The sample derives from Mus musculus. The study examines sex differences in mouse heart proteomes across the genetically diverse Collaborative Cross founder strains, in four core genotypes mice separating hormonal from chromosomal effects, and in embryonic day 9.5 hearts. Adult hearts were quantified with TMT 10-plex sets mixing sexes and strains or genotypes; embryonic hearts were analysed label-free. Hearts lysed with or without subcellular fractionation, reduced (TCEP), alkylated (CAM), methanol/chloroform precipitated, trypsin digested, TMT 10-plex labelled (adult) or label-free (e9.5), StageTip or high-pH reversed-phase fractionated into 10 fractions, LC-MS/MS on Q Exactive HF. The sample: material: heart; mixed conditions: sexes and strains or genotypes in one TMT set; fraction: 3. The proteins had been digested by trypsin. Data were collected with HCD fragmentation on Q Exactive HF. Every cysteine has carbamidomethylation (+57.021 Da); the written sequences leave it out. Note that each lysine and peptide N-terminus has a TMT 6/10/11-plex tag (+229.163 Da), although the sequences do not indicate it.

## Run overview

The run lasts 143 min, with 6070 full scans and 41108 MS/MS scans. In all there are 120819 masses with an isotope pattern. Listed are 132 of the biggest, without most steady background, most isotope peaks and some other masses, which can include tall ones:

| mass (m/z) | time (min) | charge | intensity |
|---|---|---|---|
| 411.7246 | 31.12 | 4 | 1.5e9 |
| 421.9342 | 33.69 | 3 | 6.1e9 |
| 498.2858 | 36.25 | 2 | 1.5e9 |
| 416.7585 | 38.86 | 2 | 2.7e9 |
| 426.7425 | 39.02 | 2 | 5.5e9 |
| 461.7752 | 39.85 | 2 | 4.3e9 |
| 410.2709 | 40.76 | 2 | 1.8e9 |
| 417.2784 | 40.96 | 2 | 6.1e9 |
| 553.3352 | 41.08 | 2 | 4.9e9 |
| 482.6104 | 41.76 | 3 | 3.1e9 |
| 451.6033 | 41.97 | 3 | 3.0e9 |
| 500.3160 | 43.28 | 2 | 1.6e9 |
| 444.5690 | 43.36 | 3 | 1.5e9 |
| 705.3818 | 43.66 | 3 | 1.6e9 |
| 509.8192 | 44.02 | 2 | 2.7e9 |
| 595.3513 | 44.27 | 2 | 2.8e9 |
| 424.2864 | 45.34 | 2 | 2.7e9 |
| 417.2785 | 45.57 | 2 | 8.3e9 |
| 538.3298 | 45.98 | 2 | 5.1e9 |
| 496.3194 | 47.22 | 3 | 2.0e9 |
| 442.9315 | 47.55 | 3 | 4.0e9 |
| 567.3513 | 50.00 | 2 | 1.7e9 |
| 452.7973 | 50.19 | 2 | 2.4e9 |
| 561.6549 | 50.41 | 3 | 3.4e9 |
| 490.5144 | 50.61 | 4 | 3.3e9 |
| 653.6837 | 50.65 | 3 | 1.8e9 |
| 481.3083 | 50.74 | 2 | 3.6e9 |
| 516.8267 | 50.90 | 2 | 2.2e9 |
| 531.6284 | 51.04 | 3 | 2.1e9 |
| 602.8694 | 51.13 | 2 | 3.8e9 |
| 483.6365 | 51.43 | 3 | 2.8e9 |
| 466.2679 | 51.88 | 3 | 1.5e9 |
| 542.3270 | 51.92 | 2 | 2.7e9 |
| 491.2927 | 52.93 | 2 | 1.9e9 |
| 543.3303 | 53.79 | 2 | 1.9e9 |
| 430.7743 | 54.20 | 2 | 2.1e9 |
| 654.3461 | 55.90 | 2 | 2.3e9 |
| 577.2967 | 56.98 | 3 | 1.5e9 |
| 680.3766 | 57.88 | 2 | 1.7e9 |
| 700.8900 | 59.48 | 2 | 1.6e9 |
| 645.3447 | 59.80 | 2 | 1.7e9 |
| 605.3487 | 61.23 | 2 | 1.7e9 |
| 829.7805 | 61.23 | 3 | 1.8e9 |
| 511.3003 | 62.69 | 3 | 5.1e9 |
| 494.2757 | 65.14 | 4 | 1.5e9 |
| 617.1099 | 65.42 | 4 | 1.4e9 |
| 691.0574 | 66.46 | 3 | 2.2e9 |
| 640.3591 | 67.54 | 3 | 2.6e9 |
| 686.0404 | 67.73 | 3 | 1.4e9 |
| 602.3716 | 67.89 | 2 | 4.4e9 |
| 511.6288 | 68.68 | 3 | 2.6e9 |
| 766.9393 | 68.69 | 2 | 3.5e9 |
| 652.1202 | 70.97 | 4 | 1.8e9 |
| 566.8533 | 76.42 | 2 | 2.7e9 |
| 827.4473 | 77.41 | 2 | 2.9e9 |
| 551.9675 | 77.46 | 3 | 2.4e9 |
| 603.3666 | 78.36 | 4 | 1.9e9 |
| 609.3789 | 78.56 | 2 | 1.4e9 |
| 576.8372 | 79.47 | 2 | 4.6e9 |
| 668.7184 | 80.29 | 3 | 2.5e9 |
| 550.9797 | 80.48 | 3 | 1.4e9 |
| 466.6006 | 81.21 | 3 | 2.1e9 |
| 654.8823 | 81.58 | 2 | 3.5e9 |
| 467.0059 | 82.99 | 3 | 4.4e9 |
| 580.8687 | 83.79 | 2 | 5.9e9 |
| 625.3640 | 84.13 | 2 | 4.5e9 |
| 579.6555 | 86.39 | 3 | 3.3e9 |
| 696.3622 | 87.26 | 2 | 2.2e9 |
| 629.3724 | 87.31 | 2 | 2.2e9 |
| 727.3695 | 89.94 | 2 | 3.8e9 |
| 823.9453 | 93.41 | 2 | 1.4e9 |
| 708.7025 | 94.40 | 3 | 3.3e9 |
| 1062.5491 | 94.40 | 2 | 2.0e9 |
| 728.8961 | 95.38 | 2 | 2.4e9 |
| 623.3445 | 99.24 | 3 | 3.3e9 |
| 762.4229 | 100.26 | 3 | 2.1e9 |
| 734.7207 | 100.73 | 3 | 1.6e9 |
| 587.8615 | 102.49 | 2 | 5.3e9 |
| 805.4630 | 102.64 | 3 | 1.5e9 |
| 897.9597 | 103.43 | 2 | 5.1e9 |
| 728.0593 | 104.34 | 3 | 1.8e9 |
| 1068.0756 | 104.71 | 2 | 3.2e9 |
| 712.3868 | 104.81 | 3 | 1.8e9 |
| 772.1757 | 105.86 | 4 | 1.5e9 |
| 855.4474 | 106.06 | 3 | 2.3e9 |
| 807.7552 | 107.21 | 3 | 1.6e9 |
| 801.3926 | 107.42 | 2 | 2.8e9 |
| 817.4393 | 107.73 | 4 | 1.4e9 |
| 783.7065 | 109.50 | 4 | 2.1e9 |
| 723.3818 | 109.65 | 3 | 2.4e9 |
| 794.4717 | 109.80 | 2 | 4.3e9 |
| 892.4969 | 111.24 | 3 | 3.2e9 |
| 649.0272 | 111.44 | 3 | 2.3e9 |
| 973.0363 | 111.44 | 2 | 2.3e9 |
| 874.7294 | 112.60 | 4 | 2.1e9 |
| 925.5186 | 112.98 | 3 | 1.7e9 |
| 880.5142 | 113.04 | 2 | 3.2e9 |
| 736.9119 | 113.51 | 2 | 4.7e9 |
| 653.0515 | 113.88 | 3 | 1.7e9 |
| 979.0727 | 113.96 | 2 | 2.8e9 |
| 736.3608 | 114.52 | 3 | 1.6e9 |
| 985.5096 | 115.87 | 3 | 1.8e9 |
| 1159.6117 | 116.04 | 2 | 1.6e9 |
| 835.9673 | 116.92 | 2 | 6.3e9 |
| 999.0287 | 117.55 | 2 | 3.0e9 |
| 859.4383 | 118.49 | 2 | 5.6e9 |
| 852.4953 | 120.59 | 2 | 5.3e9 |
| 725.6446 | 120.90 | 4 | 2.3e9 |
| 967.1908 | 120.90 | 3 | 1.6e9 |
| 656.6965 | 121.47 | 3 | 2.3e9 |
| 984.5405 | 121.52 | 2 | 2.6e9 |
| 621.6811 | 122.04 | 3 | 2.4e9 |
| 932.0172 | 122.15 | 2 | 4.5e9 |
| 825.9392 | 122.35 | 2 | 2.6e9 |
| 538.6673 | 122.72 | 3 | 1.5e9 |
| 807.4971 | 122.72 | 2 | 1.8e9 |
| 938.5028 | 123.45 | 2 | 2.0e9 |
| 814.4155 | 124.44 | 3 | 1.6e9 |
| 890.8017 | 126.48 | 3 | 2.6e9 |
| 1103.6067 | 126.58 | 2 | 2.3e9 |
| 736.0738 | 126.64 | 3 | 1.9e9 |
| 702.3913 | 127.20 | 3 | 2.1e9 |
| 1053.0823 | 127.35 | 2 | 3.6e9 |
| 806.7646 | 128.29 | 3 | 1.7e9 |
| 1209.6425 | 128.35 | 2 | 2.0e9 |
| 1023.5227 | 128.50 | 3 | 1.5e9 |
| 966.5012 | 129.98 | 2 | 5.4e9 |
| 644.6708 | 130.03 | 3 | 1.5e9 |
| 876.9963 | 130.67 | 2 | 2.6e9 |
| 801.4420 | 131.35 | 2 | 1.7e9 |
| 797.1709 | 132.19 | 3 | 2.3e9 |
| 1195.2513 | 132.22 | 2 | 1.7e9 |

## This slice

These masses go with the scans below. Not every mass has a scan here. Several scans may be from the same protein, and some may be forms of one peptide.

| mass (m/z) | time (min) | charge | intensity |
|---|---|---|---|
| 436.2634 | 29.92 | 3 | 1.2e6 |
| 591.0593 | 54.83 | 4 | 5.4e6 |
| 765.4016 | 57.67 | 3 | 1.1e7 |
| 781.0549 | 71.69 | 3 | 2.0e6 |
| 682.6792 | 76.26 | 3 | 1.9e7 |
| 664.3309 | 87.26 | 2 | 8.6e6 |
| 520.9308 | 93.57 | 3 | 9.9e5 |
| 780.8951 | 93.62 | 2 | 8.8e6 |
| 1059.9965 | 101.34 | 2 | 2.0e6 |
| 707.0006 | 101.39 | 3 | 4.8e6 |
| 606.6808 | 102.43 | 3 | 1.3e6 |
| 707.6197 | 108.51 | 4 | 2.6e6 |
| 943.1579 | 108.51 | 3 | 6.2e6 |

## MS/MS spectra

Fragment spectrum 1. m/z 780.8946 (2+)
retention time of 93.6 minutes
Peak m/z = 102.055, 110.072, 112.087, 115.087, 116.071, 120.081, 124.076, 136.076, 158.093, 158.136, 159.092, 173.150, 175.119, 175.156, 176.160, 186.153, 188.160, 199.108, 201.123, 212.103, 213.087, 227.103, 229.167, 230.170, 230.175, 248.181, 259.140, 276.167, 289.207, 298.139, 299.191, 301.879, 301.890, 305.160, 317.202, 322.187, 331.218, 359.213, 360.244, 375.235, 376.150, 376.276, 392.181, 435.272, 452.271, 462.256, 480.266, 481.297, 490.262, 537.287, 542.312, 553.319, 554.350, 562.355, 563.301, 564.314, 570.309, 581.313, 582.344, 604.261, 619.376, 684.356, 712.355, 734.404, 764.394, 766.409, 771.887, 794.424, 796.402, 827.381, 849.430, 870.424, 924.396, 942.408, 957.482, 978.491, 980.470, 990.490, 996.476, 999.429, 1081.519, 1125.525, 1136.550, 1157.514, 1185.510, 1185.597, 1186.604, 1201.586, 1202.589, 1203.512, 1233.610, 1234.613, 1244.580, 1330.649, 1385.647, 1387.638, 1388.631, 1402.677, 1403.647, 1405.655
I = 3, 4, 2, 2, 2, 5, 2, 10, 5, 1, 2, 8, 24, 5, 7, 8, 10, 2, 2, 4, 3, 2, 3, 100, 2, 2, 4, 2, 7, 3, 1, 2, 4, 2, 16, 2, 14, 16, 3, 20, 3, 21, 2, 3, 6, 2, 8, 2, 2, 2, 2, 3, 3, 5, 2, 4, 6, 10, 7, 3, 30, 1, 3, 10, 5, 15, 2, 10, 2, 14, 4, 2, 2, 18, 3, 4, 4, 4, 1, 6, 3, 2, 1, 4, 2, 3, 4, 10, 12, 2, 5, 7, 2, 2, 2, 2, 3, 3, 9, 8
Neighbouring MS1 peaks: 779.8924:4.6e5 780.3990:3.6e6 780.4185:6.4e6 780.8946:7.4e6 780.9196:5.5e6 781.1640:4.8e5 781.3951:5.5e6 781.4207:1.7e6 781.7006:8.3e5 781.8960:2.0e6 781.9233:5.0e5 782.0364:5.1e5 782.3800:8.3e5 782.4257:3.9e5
Rank 1: SYTMDDGWK (0.99)
Marked peaks: 376.276 y1, 562.355 y2, 619.376 y3, 734.404 y4, 849.430 y5, 980.470 y6, 1081.519 y7, 1244.580 y8, 317.202 b1, 480.266 b2, 581.313 b3, 712.355 b4, 827.381 b5, 942.408 b6, 999.429 b7, 1185.510 b8, 462.256 b2-H2O, 563.301 b3-H2O, 924.396 b6-H2O, 289.207 a1, 452.271 a2, 553.319 a3, 684.356 a4, 1157.514 a8, 771.887 precursor-H2O^2, 136.076 imm. Y, 159.092 imm. W, 230.170 tag ion

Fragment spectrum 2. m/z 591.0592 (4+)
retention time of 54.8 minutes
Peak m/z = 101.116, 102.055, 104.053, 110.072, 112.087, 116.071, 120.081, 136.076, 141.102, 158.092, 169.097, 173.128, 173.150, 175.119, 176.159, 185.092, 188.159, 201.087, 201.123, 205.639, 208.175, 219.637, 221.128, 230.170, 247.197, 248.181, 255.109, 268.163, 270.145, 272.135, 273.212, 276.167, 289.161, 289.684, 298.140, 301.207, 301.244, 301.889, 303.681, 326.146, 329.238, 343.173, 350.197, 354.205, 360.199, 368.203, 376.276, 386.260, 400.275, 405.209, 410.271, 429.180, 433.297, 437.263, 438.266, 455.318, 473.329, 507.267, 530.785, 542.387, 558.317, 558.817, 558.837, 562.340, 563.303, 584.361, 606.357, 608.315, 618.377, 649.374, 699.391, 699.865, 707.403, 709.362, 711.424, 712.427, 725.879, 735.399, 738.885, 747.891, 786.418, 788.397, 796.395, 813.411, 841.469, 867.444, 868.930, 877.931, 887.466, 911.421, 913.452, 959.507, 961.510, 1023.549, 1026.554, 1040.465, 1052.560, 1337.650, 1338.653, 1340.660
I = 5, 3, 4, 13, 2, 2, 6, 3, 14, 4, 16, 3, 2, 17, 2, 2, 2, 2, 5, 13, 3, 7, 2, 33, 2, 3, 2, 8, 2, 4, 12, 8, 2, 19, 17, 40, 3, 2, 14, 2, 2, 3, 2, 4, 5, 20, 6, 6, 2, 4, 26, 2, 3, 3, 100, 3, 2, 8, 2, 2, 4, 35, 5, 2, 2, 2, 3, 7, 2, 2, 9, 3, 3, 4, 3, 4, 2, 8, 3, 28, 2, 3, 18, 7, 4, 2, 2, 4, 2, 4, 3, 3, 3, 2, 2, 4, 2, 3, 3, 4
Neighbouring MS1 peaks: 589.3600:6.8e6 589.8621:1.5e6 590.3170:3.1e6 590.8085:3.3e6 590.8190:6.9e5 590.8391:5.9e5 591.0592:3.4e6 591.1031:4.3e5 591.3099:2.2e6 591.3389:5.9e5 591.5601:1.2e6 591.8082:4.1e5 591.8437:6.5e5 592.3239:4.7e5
Rank 1: AHPAEMPKEDSTTFANR at M+1 (0.99)
Marked peaks: 175.119 y1, 289.161 y2, 360.199 y3, 507.267 y4, 608.315 y5, 709.362 y6, 796.395 y7, 911.421 y8, 1040.465 y9, 747.891 y11^2, 813.411 y12^2, 877.931 y13^2, 913.452 y14^2, 301.207 b1, 438.266 b2, 219.637 b2^2, 268.163 b3^2, 606.357 b4, 303.681 b4^2, 735.399 b5, 368.203 b5^2, 158.092 y1-NH3, 272.135 y2-NH3, 343.173 y3-NH3, 738.885 y11-H2O^2, 868.930 y13-H2O^2, 273.212 a1, 410.271 a2, 707.403 a5, 141.102 internal-PA-CO, 169.097 internal-PA, 201.087 internal-AE, 298.140 internal-PAE, 429.180 internal-PAEM, 455.318 internal-PK, 584.361 internal-PKE, 699.391 internal-PKED, 786.418 internal-PKEDS, 887.466 internal-PKEDST, 102.055 imm. E, 104.053 imm. M, 110.072 imm. H, 112.087 imm. R-NH3, 120.081 imm. F, 230.170 tag ion

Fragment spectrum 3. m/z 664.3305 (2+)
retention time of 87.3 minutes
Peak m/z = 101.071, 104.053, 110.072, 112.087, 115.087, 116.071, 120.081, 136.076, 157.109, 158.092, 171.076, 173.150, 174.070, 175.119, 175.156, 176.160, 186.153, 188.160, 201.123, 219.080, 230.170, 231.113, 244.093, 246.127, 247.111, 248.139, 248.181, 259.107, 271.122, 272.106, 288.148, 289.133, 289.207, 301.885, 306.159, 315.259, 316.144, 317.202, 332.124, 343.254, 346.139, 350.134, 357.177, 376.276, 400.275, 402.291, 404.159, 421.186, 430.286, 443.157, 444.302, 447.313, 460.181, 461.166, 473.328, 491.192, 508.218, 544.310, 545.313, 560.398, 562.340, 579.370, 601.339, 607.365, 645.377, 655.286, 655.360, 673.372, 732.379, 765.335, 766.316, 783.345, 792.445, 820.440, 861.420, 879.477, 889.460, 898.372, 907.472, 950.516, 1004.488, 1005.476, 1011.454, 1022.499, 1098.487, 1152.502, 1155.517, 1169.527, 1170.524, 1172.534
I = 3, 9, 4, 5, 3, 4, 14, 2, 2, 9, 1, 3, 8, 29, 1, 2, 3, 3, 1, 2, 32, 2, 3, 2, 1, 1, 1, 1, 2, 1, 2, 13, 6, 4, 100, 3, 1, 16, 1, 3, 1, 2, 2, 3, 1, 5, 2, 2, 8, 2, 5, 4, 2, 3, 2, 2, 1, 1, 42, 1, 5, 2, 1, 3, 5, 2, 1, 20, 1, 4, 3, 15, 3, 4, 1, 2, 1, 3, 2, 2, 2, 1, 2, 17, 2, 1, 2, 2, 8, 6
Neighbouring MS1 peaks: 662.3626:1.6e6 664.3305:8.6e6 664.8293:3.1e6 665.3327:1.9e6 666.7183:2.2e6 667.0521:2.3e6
Rank 1: SLDQFSDMR (0.99)
Marked peaks: 175.119 y1, 306.159 y2, 421.186 y3, 508.218 y4, 655.286 y5, 783.345 y6, 898.372 y7, 1011.454 y8, 317.202 b1, 430.286 b2, 545.313 b3, 673.372 b4, 820.440 b5, 907.472 b6, 1022.499 b7, 157.109 y1-H2O, 158.092 y1-NH3, 288.148 y2-H2O, 289.133 y2-NH3, 404.159 y3-NH3, 491.192 y4-NH3, 765.335 y6-H2O, 766.316 y6-NH3, 655.360 b4-H2O, 889.460 b6-H2O, 1004.488 b7-H2O, 1005.476 b7-NH3, 289.207 a1, 402.291 a2, 645.377 a4, 792.445 a5, 879.477 a6, 244.093 internal-DQ, 332.124 internal-FSD-H2O, 350.134 internal-FSD, 357.177 internal-LDQ, 101.071 imm. Q, 104.053 imm. M, 112.087 imm. R-NH3, 120.081 imm. F, 230.170 tag ion

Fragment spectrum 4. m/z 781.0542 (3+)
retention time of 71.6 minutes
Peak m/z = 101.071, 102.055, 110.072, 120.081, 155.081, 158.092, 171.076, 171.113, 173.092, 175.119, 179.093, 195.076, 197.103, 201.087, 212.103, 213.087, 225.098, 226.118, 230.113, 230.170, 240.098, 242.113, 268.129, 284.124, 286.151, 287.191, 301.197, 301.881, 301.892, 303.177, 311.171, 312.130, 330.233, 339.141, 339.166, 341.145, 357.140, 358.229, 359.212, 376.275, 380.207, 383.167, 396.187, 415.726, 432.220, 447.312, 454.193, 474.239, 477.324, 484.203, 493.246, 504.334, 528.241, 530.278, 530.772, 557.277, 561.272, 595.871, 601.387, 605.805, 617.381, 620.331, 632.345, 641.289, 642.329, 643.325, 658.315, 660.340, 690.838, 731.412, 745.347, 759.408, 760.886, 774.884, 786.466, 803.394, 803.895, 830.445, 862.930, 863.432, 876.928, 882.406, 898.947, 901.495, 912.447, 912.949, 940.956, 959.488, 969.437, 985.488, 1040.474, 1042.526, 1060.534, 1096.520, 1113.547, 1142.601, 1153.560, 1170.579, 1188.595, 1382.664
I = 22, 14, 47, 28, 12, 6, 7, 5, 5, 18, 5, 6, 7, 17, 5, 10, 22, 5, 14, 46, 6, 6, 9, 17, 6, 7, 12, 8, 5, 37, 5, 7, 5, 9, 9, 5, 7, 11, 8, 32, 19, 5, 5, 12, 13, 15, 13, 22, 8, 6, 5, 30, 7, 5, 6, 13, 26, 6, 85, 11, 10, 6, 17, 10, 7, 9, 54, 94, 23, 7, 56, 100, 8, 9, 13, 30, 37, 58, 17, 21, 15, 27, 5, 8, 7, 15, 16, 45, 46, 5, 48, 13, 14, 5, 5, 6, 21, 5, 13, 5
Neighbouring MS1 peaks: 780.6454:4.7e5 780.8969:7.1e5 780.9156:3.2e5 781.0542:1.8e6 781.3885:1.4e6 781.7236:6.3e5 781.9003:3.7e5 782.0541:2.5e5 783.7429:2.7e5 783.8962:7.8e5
Rank 1: EDSVVAETQLASHSPEEQR (0.99)
Marked peaks: 175.119 y1, 303.177 y2, 432.220 y3, 658.315 y5, 745.347 y6, 882.406 y7, 969.437 y8, 1040.474 y9, 1153.560 y10, 1382.664 y12, 359.212 b1, 474.239 b2, 561.272 b3, 660.340 b4, 759.408 b5, 830.445 b6, 959.488 b7, 1060.534 b8, 1188.595 b9, 158.092 y1-NH3, 286.151 y2-NH3, 641.289 y5-NH3, 642.329 b4-H2O, 1042.526 b8-H2O, 1170.579 b9-H2O, 632.345 a4, 731.412 a5, 171.113 internal-VA, 173.092 internal-AE-CO, 197.103 internal-SH-CO, 201.087 internal-AE, 212.103 internal-TQ-H2O, 225.098 internal-SH, 230.113 internal-TQ, 312.130 internal-SHS, 383.167 internal-ASHS, 484.203 internal-PEEQ, 101.071 imm. Q, 102.055 imm. E, 110.072 imm. H, 230.170 tag ion

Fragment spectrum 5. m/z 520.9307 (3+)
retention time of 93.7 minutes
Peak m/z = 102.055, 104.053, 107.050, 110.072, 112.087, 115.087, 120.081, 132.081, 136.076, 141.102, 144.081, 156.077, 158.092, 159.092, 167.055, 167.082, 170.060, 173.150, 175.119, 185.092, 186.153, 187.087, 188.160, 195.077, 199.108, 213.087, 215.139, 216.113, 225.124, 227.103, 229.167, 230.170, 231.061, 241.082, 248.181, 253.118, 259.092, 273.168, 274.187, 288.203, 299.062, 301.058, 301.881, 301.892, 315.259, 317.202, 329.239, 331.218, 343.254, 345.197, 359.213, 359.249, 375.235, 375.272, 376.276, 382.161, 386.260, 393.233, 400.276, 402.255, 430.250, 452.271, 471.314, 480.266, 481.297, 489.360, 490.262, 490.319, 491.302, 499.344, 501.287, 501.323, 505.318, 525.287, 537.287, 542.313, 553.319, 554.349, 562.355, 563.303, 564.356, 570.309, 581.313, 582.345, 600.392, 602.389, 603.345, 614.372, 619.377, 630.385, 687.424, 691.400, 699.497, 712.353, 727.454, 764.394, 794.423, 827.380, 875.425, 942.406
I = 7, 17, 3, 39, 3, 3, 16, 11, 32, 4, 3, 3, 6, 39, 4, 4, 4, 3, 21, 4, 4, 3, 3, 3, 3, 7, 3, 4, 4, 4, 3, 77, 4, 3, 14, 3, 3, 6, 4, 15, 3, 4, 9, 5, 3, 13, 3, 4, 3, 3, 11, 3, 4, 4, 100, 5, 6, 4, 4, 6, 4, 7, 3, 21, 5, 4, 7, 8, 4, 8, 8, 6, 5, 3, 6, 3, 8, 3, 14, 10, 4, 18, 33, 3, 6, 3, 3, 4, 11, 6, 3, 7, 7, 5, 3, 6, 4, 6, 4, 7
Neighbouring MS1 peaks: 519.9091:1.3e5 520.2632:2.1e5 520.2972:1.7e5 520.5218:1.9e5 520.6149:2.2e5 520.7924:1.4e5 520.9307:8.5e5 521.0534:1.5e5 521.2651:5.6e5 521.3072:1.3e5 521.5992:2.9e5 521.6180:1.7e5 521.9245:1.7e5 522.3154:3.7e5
Same neutral mass as scan 1, in a different charge state and at about the same time. The peaks in common include that scan's b2, b3, b4, b5, b6, y1, y2 and y3.
Rank 1: SYTMDDGWK (0.99)
Marked peaks: 376.276 y1, 562.355 y2, 619.377 y3, 317.202 b1, 480.266 b2, 581.313 b3, 712.353 b4, 827.380 b5, 942.406 b6, 359.249 y1-NH3, 273.168 y2-NH3^2, 563.303 b3-H2O, 452.271 a2, 553.319 a3, 104.053 imm. M, 136.076 imm. Y, 159.092 imm. W, 230.170 tag ion

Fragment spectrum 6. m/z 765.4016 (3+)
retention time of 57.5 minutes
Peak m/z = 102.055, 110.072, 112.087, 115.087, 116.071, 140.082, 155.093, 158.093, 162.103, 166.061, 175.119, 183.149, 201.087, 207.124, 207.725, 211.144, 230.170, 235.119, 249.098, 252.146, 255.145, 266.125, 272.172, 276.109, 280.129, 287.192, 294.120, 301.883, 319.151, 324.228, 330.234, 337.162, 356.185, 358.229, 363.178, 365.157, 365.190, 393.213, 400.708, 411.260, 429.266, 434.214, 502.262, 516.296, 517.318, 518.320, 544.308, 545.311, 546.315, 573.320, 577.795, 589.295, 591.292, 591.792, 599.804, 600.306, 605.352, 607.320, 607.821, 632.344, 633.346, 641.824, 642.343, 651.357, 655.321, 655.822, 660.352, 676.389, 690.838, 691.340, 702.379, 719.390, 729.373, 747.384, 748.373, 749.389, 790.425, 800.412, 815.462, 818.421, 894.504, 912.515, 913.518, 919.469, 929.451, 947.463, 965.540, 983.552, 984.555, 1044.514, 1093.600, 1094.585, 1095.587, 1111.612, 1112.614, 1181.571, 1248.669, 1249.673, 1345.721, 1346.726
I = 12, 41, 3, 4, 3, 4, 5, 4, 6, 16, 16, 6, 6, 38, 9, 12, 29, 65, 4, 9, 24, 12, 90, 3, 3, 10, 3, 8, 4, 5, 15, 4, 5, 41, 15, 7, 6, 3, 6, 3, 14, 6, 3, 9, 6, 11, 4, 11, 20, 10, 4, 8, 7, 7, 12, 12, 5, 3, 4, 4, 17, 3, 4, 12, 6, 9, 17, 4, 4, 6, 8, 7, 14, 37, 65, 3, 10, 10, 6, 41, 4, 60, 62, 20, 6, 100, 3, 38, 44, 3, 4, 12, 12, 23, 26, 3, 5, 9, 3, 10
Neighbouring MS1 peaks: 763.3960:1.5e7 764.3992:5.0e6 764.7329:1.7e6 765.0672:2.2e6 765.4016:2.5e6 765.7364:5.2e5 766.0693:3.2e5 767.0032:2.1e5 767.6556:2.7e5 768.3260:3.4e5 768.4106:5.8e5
Rank 1: QASGSSAEPHQAPLLSTEPR at M+2 (0.99)
Marked peaks: 175.119 y1, 272.172 y2, 502.262 y4, 589.295 y5, 702.379 y6, 815.462 y7, 912.515 y8, 983.552 y9, 1111.612 y10, 1248.669 y11, 1345.721 y12, 358.229 b1, 429.266 b2, 516.296 b3, 573.320 b4, 660.352 b5, 747.384 b6, 818.421 b7, 947.463 b8, 1044.514 b9, 1181.571 b10, 591.292 b10^2, 655.321 b11^2, 690.838 b12^2, 158.093 y1-NH3, 255.145 y2-NH3, 894.504 y8-H2O, 965.540 y9-H2O, 1093.600 y10-H2O, 1094.585 y10-NH3, 642.343 b5-H2O, 729.373 b6-H2O, 800.412 b7-H2O, 929.451 b8-H2O, 330.234 a1, 719.390 a6, 790.425 a7, 919.469 a8, 183.149 internal-PL-CO, 201.087 internal-AE, 207.124 internal-PH-CO, 211.144 internal-PL, 235.119 internal-PH, 266.125 internal-HQ, 324.228 internal-PLL, 337.162 internal-HQA, 363.178 internal-PHQ, 411.260 internal-PLLS, 434.214 internal-PHQA, 102.055 imm. E, 110.072 imm. H, 112.087 imm. R-NH3, 230.170 tag ion, 591.792 b10^2 isotope, 655.822 b11^2 isotope, 691.340 b12^2 isotope, 913.518 y8 isotope, 984.555 y9 isotope, 1095.587 y10-NH3 isotope, 1112.614 y10 isotope, 1249.673 y11 isotope, 1346.726 y12 isotope

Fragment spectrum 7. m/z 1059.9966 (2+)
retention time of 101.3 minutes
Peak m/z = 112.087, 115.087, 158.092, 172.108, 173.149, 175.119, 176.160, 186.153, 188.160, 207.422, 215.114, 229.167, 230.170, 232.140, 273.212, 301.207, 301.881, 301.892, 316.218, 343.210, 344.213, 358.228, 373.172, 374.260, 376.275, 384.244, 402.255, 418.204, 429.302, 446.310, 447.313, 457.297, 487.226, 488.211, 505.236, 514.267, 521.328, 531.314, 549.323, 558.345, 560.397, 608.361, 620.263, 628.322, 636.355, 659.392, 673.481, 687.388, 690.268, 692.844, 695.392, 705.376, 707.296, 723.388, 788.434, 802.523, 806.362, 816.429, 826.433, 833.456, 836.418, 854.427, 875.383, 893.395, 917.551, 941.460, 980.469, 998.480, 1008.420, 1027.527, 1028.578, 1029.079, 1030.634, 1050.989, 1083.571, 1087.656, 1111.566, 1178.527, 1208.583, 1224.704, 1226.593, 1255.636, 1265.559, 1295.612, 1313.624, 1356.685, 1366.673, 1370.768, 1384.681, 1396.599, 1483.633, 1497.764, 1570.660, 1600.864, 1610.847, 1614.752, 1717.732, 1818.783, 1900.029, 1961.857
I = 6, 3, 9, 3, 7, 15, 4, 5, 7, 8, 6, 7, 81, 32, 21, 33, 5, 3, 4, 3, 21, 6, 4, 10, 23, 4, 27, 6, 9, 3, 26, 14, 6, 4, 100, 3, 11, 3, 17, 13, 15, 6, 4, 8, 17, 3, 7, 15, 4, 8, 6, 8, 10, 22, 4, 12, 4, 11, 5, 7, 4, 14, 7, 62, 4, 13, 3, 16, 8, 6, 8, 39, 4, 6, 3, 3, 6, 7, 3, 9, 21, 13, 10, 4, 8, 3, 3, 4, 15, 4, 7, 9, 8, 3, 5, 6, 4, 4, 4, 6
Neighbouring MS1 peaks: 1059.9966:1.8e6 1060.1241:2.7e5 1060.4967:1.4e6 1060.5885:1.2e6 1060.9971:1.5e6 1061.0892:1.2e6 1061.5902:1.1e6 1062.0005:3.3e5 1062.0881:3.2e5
Rank 1: ATFSSMSGLDSVSDSGEGR (0.99)
Marked peaks: 175.119 y1, 232.140 y2, 418.204 y4, 505.236 y5, 620.263 y6, 707.296 y7, 806.362 y8, 893.395 y9, 1008.420 y10, 1178.527 y12, 1265.559 y13, 1396.599 y14, 1483.633 y15, 1570.660 y16, 1717.732 y17, 1818.783 y18, 301.207 b1, 402.255 b2, 549.323 b3, 636.355 b4, 723.388 b5, 854.427 b6, 941.460 b7, 998.480 b8, 1111.566 b9, 1226.593 b10, 1313.624 b11, 1614.752 b14, 158.092 y1-NH3, 215.114 y2-NH3, 487.226 y5-H2O, 488.211 y5-NH3, 690.268 y7-NH3, 875.383 y9-H2O, 384.244 b2-H2O, 531.314 b3-H2O, 705.376 b5-H2O, 836.418 b6-H2O, 980.469 b8-H2O, 1208.583 b10-H2O, 1295.612 b11-H2O, 273.212 a1, 374.260 a2, 521.328 a3, 608.361 a4, 695.392 a5, 826.433 a6, 1083.571 a9, 1050.989 precursor-H2O^2, 373.172 internal-SGLD, 112.087 imm. R-NH3, 230.170 tag ion

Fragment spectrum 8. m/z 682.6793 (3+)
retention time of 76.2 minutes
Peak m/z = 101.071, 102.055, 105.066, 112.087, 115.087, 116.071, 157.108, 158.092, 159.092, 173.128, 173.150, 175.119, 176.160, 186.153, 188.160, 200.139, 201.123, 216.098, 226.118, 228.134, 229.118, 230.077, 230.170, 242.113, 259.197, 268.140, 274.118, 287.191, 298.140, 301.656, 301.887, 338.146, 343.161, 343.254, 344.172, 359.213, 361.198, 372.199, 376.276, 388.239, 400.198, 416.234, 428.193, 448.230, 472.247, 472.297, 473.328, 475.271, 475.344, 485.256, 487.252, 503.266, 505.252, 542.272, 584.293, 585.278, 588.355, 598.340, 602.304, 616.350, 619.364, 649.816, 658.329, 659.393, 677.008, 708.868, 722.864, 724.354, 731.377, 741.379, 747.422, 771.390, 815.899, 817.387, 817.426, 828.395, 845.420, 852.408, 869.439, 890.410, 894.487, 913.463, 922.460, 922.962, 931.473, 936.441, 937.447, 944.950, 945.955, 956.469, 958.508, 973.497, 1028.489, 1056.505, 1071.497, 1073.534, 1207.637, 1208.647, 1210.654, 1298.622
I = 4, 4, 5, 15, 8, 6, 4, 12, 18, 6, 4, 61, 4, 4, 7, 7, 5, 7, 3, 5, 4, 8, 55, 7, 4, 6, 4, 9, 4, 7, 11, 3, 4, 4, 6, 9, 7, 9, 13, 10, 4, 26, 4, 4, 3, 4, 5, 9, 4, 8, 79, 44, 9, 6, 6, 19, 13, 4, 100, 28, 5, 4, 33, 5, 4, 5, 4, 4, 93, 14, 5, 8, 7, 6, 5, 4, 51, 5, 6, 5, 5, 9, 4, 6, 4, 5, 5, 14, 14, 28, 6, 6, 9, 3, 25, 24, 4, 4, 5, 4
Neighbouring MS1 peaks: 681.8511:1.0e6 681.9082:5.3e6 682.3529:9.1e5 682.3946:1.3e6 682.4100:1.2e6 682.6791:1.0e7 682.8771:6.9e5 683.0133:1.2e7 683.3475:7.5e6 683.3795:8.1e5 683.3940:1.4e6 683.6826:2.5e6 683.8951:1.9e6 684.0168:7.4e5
Rank 1: GESLDNLDSQRPGSWR (0.99)
Marked peaks: 175.119 y1, 361.198 y2, 448.230 y3, 505.252 y4, 602.304 y5, 301.656 y5^2, 973.497 y8, 487.252 y8^2, 658.329 y11^2, 815.899 y14^2, 287.191 b1, 416.234 b2, 503.266 b3, 616.350 b4, 731.377 b5, 845.420 b6, 958.508 b7, 1073.534 b8, 722.864 b11^2, 771.390 b12^2, 157.108 y1-H2O, 158.092 y1-NH3, 344.172 y2-NH3, 584.293 y5-H2O, 585.278 y5-NH3, 741.379 y6-NH3, 869.439 y7-NH3, 956.469 y8-NH3, 1071.497 y9-NH3, 1298.622 y11-NH3, 649.816 y11-NH3^2, 485.256 b3-H2O, 598.340 b4-H2O, 828.395 b6-NH3, 1056.505 b8-NH3, 259.197 a1, 388.239 a2, 475.271 a3, 588.355 a4, 817.426 a6, 677.008 precursor-NH3^3, 173.128 internal-SL-CO, 200.139 internal-NL-CO, 201.123 internal-SL, 216.098 internal-SQ, 228.134 internal-NL, 229.118 internal-LD, 230.077 internal-DN, 242.113 internal-PGS, 274.118 internal-SW, 343.161 internal-LDN, 372.199 internal-SQR, 428.193 internal-PGSW, 101.071 imm. Q, 102.055 imm. E, 112.087 imm. R-NH3, 159.092 imm. W, 230.170 tag ion

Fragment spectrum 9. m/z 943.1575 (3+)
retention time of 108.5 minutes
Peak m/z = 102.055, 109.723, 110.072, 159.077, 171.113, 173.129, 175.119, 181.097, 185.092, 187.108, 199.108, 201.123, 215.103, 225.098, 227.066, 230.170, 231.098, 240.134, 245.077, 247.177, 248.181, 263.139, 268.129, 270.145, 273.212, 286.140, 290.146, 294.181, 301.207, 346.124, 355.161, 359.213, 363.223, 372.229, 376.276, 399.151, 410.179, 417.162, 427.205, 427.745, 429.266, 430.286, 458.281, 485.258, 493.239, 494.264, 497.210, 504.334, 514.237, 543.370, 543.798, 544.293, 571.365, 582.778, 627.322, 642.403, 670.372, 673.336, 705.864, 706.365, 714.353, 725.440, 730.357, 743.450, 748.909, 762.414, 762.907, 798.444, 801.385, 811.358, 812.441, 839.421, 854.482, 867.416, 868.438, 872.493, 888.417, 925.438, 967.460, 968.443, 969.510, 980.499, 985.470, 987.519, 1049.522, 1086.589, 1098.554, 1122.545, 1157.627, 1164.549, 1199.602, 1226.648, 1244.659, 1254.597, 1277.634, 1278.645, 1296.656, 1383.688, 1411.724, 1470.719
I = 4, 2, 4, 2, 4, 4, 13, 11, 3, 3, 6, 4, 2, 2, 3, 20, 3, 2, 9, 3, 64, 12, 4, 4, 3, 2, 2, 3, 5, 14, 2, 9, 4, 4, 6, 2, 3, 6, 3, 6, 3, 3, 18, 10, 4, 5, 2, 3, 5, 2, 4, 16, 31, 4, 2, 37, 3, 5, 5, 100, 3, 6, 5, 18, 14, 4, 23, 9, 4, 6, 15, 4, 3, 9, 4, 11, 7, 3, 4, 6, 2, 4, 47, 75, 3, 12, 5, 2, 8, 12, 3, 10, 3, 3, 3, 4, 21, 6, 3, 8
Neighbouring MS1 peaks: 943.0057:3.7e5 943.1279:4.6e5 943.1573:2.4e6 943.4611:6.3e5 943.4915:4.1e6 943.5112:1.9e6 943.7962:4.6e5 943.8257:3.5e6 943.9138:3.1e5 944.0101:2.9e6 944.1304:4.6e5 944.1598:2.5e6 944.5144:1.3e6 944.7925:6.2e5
Rank 1: EVIATEDVASLSSPTLPSSSLSHDR (0.99)
Marked peaks: 175.119 y1, 290.146 y2, 427.205 y3, 514.237 y4, 627.322 y5, 714.353 y6, 801.385 y7, 888.417 y8, 985.470 y9, 493.239 y9^2, 1098.554 y10, 1199.602 y11, 1296.656 y12, 1383.688 y13, 1470.719 y14, 359.213 b1, 458.281 b2, 571.365 b3, 642.403 b4, 743.450 b5, 872.493 b6, 987.519 b7, 1086.589 b8, 1157.627 b9, 1244.659 b10, 410.179 y3-NH3, 497.210 y4-NH3, 967.460 y9-H2O, 968.443 y9-NH3, 1278.645 y12-H2O, 725.440 b5-H2O, 854.482 b6-H2O, 969.510 b7-H2O, 1226.648 b10-H2O, 430.286 a2, 543.370 a3, 159.077 internal-AS, 171.113 internal-VA, 173.129 internal-SL-CO, 181.097 internal-PT-H2O, 185.092 internal-SP, 187.108 internal-DV-CO, 199.108 internal-PT, 201.123 internal-SL, 215.103 internal-DV, 225.098 internal-SH, 227.066 internal-ED-H2O, 231.098 internal-TE, 245.077 internal-ED, 286.140 internal-DVA, 346.124 internal-TED, 417.162 internal-ATED, 102.055 imm. E, 110.072 imm. H, 230.170 tag ion

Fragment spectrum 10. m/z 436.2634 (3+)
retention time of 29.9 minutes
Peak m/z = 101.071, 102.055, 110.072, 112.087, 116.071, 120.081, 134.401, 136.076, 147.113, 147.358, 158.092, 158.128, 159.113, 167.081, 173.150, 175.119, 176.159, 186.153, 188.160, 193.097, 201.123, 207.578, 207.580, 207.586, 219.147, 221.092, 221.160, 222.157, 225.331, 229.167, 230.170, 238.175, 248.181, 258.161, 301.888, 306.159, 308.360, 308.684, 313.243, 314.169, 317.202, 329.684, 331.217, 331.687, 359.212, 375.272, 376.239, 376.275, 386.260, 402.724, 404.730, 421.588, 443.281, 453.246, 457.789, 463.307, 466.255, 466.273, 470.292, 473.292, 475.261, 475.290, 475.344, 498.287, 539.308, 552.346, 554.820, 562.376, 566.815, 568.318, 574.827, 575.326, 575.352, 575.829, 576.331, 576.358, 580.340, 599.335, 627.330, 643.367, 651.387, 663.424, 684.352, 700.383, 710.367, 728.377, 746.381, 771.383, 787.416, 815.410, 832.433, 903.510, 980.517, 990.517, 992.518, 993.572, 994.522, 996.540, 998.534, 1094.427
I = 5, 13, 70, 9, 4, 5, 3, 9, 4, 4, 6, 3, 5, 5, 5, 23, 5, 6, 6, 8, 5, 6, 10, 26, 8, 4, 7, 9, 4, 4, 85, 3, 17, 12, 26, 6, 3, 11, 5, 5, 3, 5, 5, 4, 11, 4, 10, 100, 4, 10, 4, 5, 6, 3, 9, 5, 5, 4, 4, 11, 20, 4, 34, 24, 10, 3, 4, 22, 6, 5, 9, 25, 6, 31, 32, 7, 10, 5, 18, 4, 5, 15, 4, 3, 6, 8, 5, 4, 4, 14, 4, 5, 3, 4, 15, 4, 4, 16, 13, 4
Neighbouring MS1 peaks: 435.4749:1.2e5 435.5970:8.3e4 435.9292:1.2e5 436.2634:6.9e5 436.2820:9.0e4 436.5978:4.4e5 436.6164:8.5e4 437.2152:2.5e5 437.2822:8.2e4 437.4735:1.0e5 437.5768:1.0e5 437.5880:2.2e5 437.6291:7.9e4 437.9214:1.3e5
Rank 1: ERETSVK (0.95)
Marked peaks: 376.275 y1, 475.344 y2, 238.175 y2^2, 562.376 y3, 663.424 y4, 359.212 b1, 258.161 b2^2, 832.433 b5, 466.255 b6^2, 466.273 y6-NH3^2, 498.287 b2-NH3, 627.330 b3-NH3, 314.169 b3-NH3^2, 728.377 b4-NH3, 815.410 b5-NH3, 331.217 a1, 102.055 imm. E, 112.087 imm. R-NH3, 230.170 tag ion

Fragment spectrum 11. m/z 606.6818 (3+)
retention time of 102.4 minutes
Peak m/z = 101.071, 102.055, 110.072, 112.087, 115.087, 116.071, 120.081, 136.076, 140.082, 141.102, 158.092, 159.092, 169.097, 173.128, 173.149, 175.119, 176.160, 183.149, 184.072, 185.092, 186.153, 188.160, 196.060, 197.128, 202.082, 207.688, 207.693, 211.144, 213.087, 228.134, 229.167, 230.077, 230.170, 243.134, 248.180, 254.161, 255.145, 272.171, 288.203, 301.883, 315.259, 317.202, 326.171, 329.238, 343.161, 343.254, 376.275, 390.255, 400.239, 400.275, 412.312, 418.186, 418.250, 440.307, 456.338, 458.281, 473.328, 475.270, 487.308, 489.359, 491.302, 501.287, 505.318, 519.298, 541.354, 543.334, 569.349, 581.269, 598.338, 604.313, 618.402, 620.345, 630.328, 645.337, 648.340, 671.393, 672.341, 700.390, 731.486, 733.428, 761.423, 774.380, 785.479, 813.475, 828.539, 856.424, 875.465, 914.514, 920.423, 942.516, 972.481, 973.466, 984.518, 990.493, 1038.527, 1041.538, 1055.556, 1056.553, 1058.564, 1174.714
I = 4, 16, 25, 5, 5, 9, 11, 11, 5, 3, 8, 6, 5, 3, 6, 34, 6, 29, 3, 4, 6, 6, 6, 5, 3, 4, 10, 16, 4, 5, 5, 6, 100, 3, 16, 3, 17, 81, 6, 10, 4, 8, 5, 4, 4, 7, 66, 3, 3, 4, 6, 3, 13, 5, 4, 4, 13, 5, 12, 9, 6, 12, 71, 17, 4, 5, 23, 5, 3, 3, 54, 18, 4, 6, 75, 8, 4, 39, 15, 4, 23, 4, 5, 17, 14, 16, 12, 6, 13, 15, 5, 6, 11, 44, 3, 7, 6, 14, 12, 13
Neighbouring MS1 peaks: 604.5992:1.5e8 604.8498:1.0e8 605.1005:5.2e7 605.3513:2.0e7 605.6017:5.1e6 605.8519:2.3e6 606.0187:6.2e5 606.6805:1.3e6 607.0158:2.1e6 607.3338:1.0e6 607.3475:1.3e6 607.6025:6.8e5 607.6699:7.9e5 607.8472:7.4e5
Rank 1: STTELNDPLIEK (0.99)
Marked peaks: 376.275 y1, 505.318 y2, 618.402 y3, 731.486 y4, 828.539 y5, 317.202 b1, 418.250 b2, 519.298 b3, 648.340 b4, 761.423 b5, 875.465 b6, 990.493 b7, 487.308 y2-H2O, 400.239 b2-H2O, 501.287 b3-H2O, 630.328 b4-H2O, 972.481 b7-H2O, 973.466 b7-NH3, 390.255 a2, 491.302 a3, 620.345 a4, 733.428 a5, 326.171 internal-DPL, 343.161 internal-LND, 102.055 imm. E, 230.170 tag ion

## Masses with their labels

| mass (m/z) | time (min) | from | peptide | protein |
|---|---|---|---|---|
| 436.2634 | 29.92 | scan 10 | ERETSVK | Lmo7 |
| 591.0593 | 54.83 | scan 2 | AHPAEMPKEDSTTFANR at M+1 | Lmo7 |
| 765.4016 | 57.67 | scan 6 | QASGSSAEPHQAPLLSTEPR at M+2 | Lmo7 |
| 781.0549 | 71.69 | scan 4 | EDSVVAETQLASHSPEEQR | Lmo7 |
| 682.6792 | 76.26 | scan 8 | GESLDNLDSQRPGSWR | Lmo7 |
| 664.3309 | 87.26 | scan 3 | SLDQFSDMR | Lmo7 |
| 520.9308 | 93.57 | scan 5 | SYTMDDGWK | Lmo7 |
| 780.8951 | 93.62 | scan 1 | SYTMDDGWK | Lmo7 |
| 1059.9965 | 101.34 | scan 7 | ATFSSMSGLDSVSDSGEGR | Lmo7 |
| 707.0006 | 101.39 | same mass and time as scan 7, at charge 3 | ATFSSMSGLDSVSDSGEGR | Lmo7 |
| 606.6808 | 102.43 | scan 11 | STTELNDPLIEK | Lmo7 |
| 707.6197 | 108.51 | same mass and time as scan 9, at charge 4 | EVIATEDVASLSSPTLPSSSLSHDR | Lmo7 |
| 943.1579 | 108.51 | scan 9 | EVIATEDVASLSSPTLPSSSLSHDR | Lmo7 |

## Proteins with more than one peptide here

- Scans 1, 2, 3, 4, 5, 6, 7, 8, 9, 10 and 11: 10 peptides of LIM domain only 7 (Lmo7, A0AAQ4VMW3). These scans cover residues 783-818, 829-848, 925-933, 970-994, 1000-1018, 1028-1036, 1421-1427, 1460-1471 and 1545-1560 of its 1713 residues.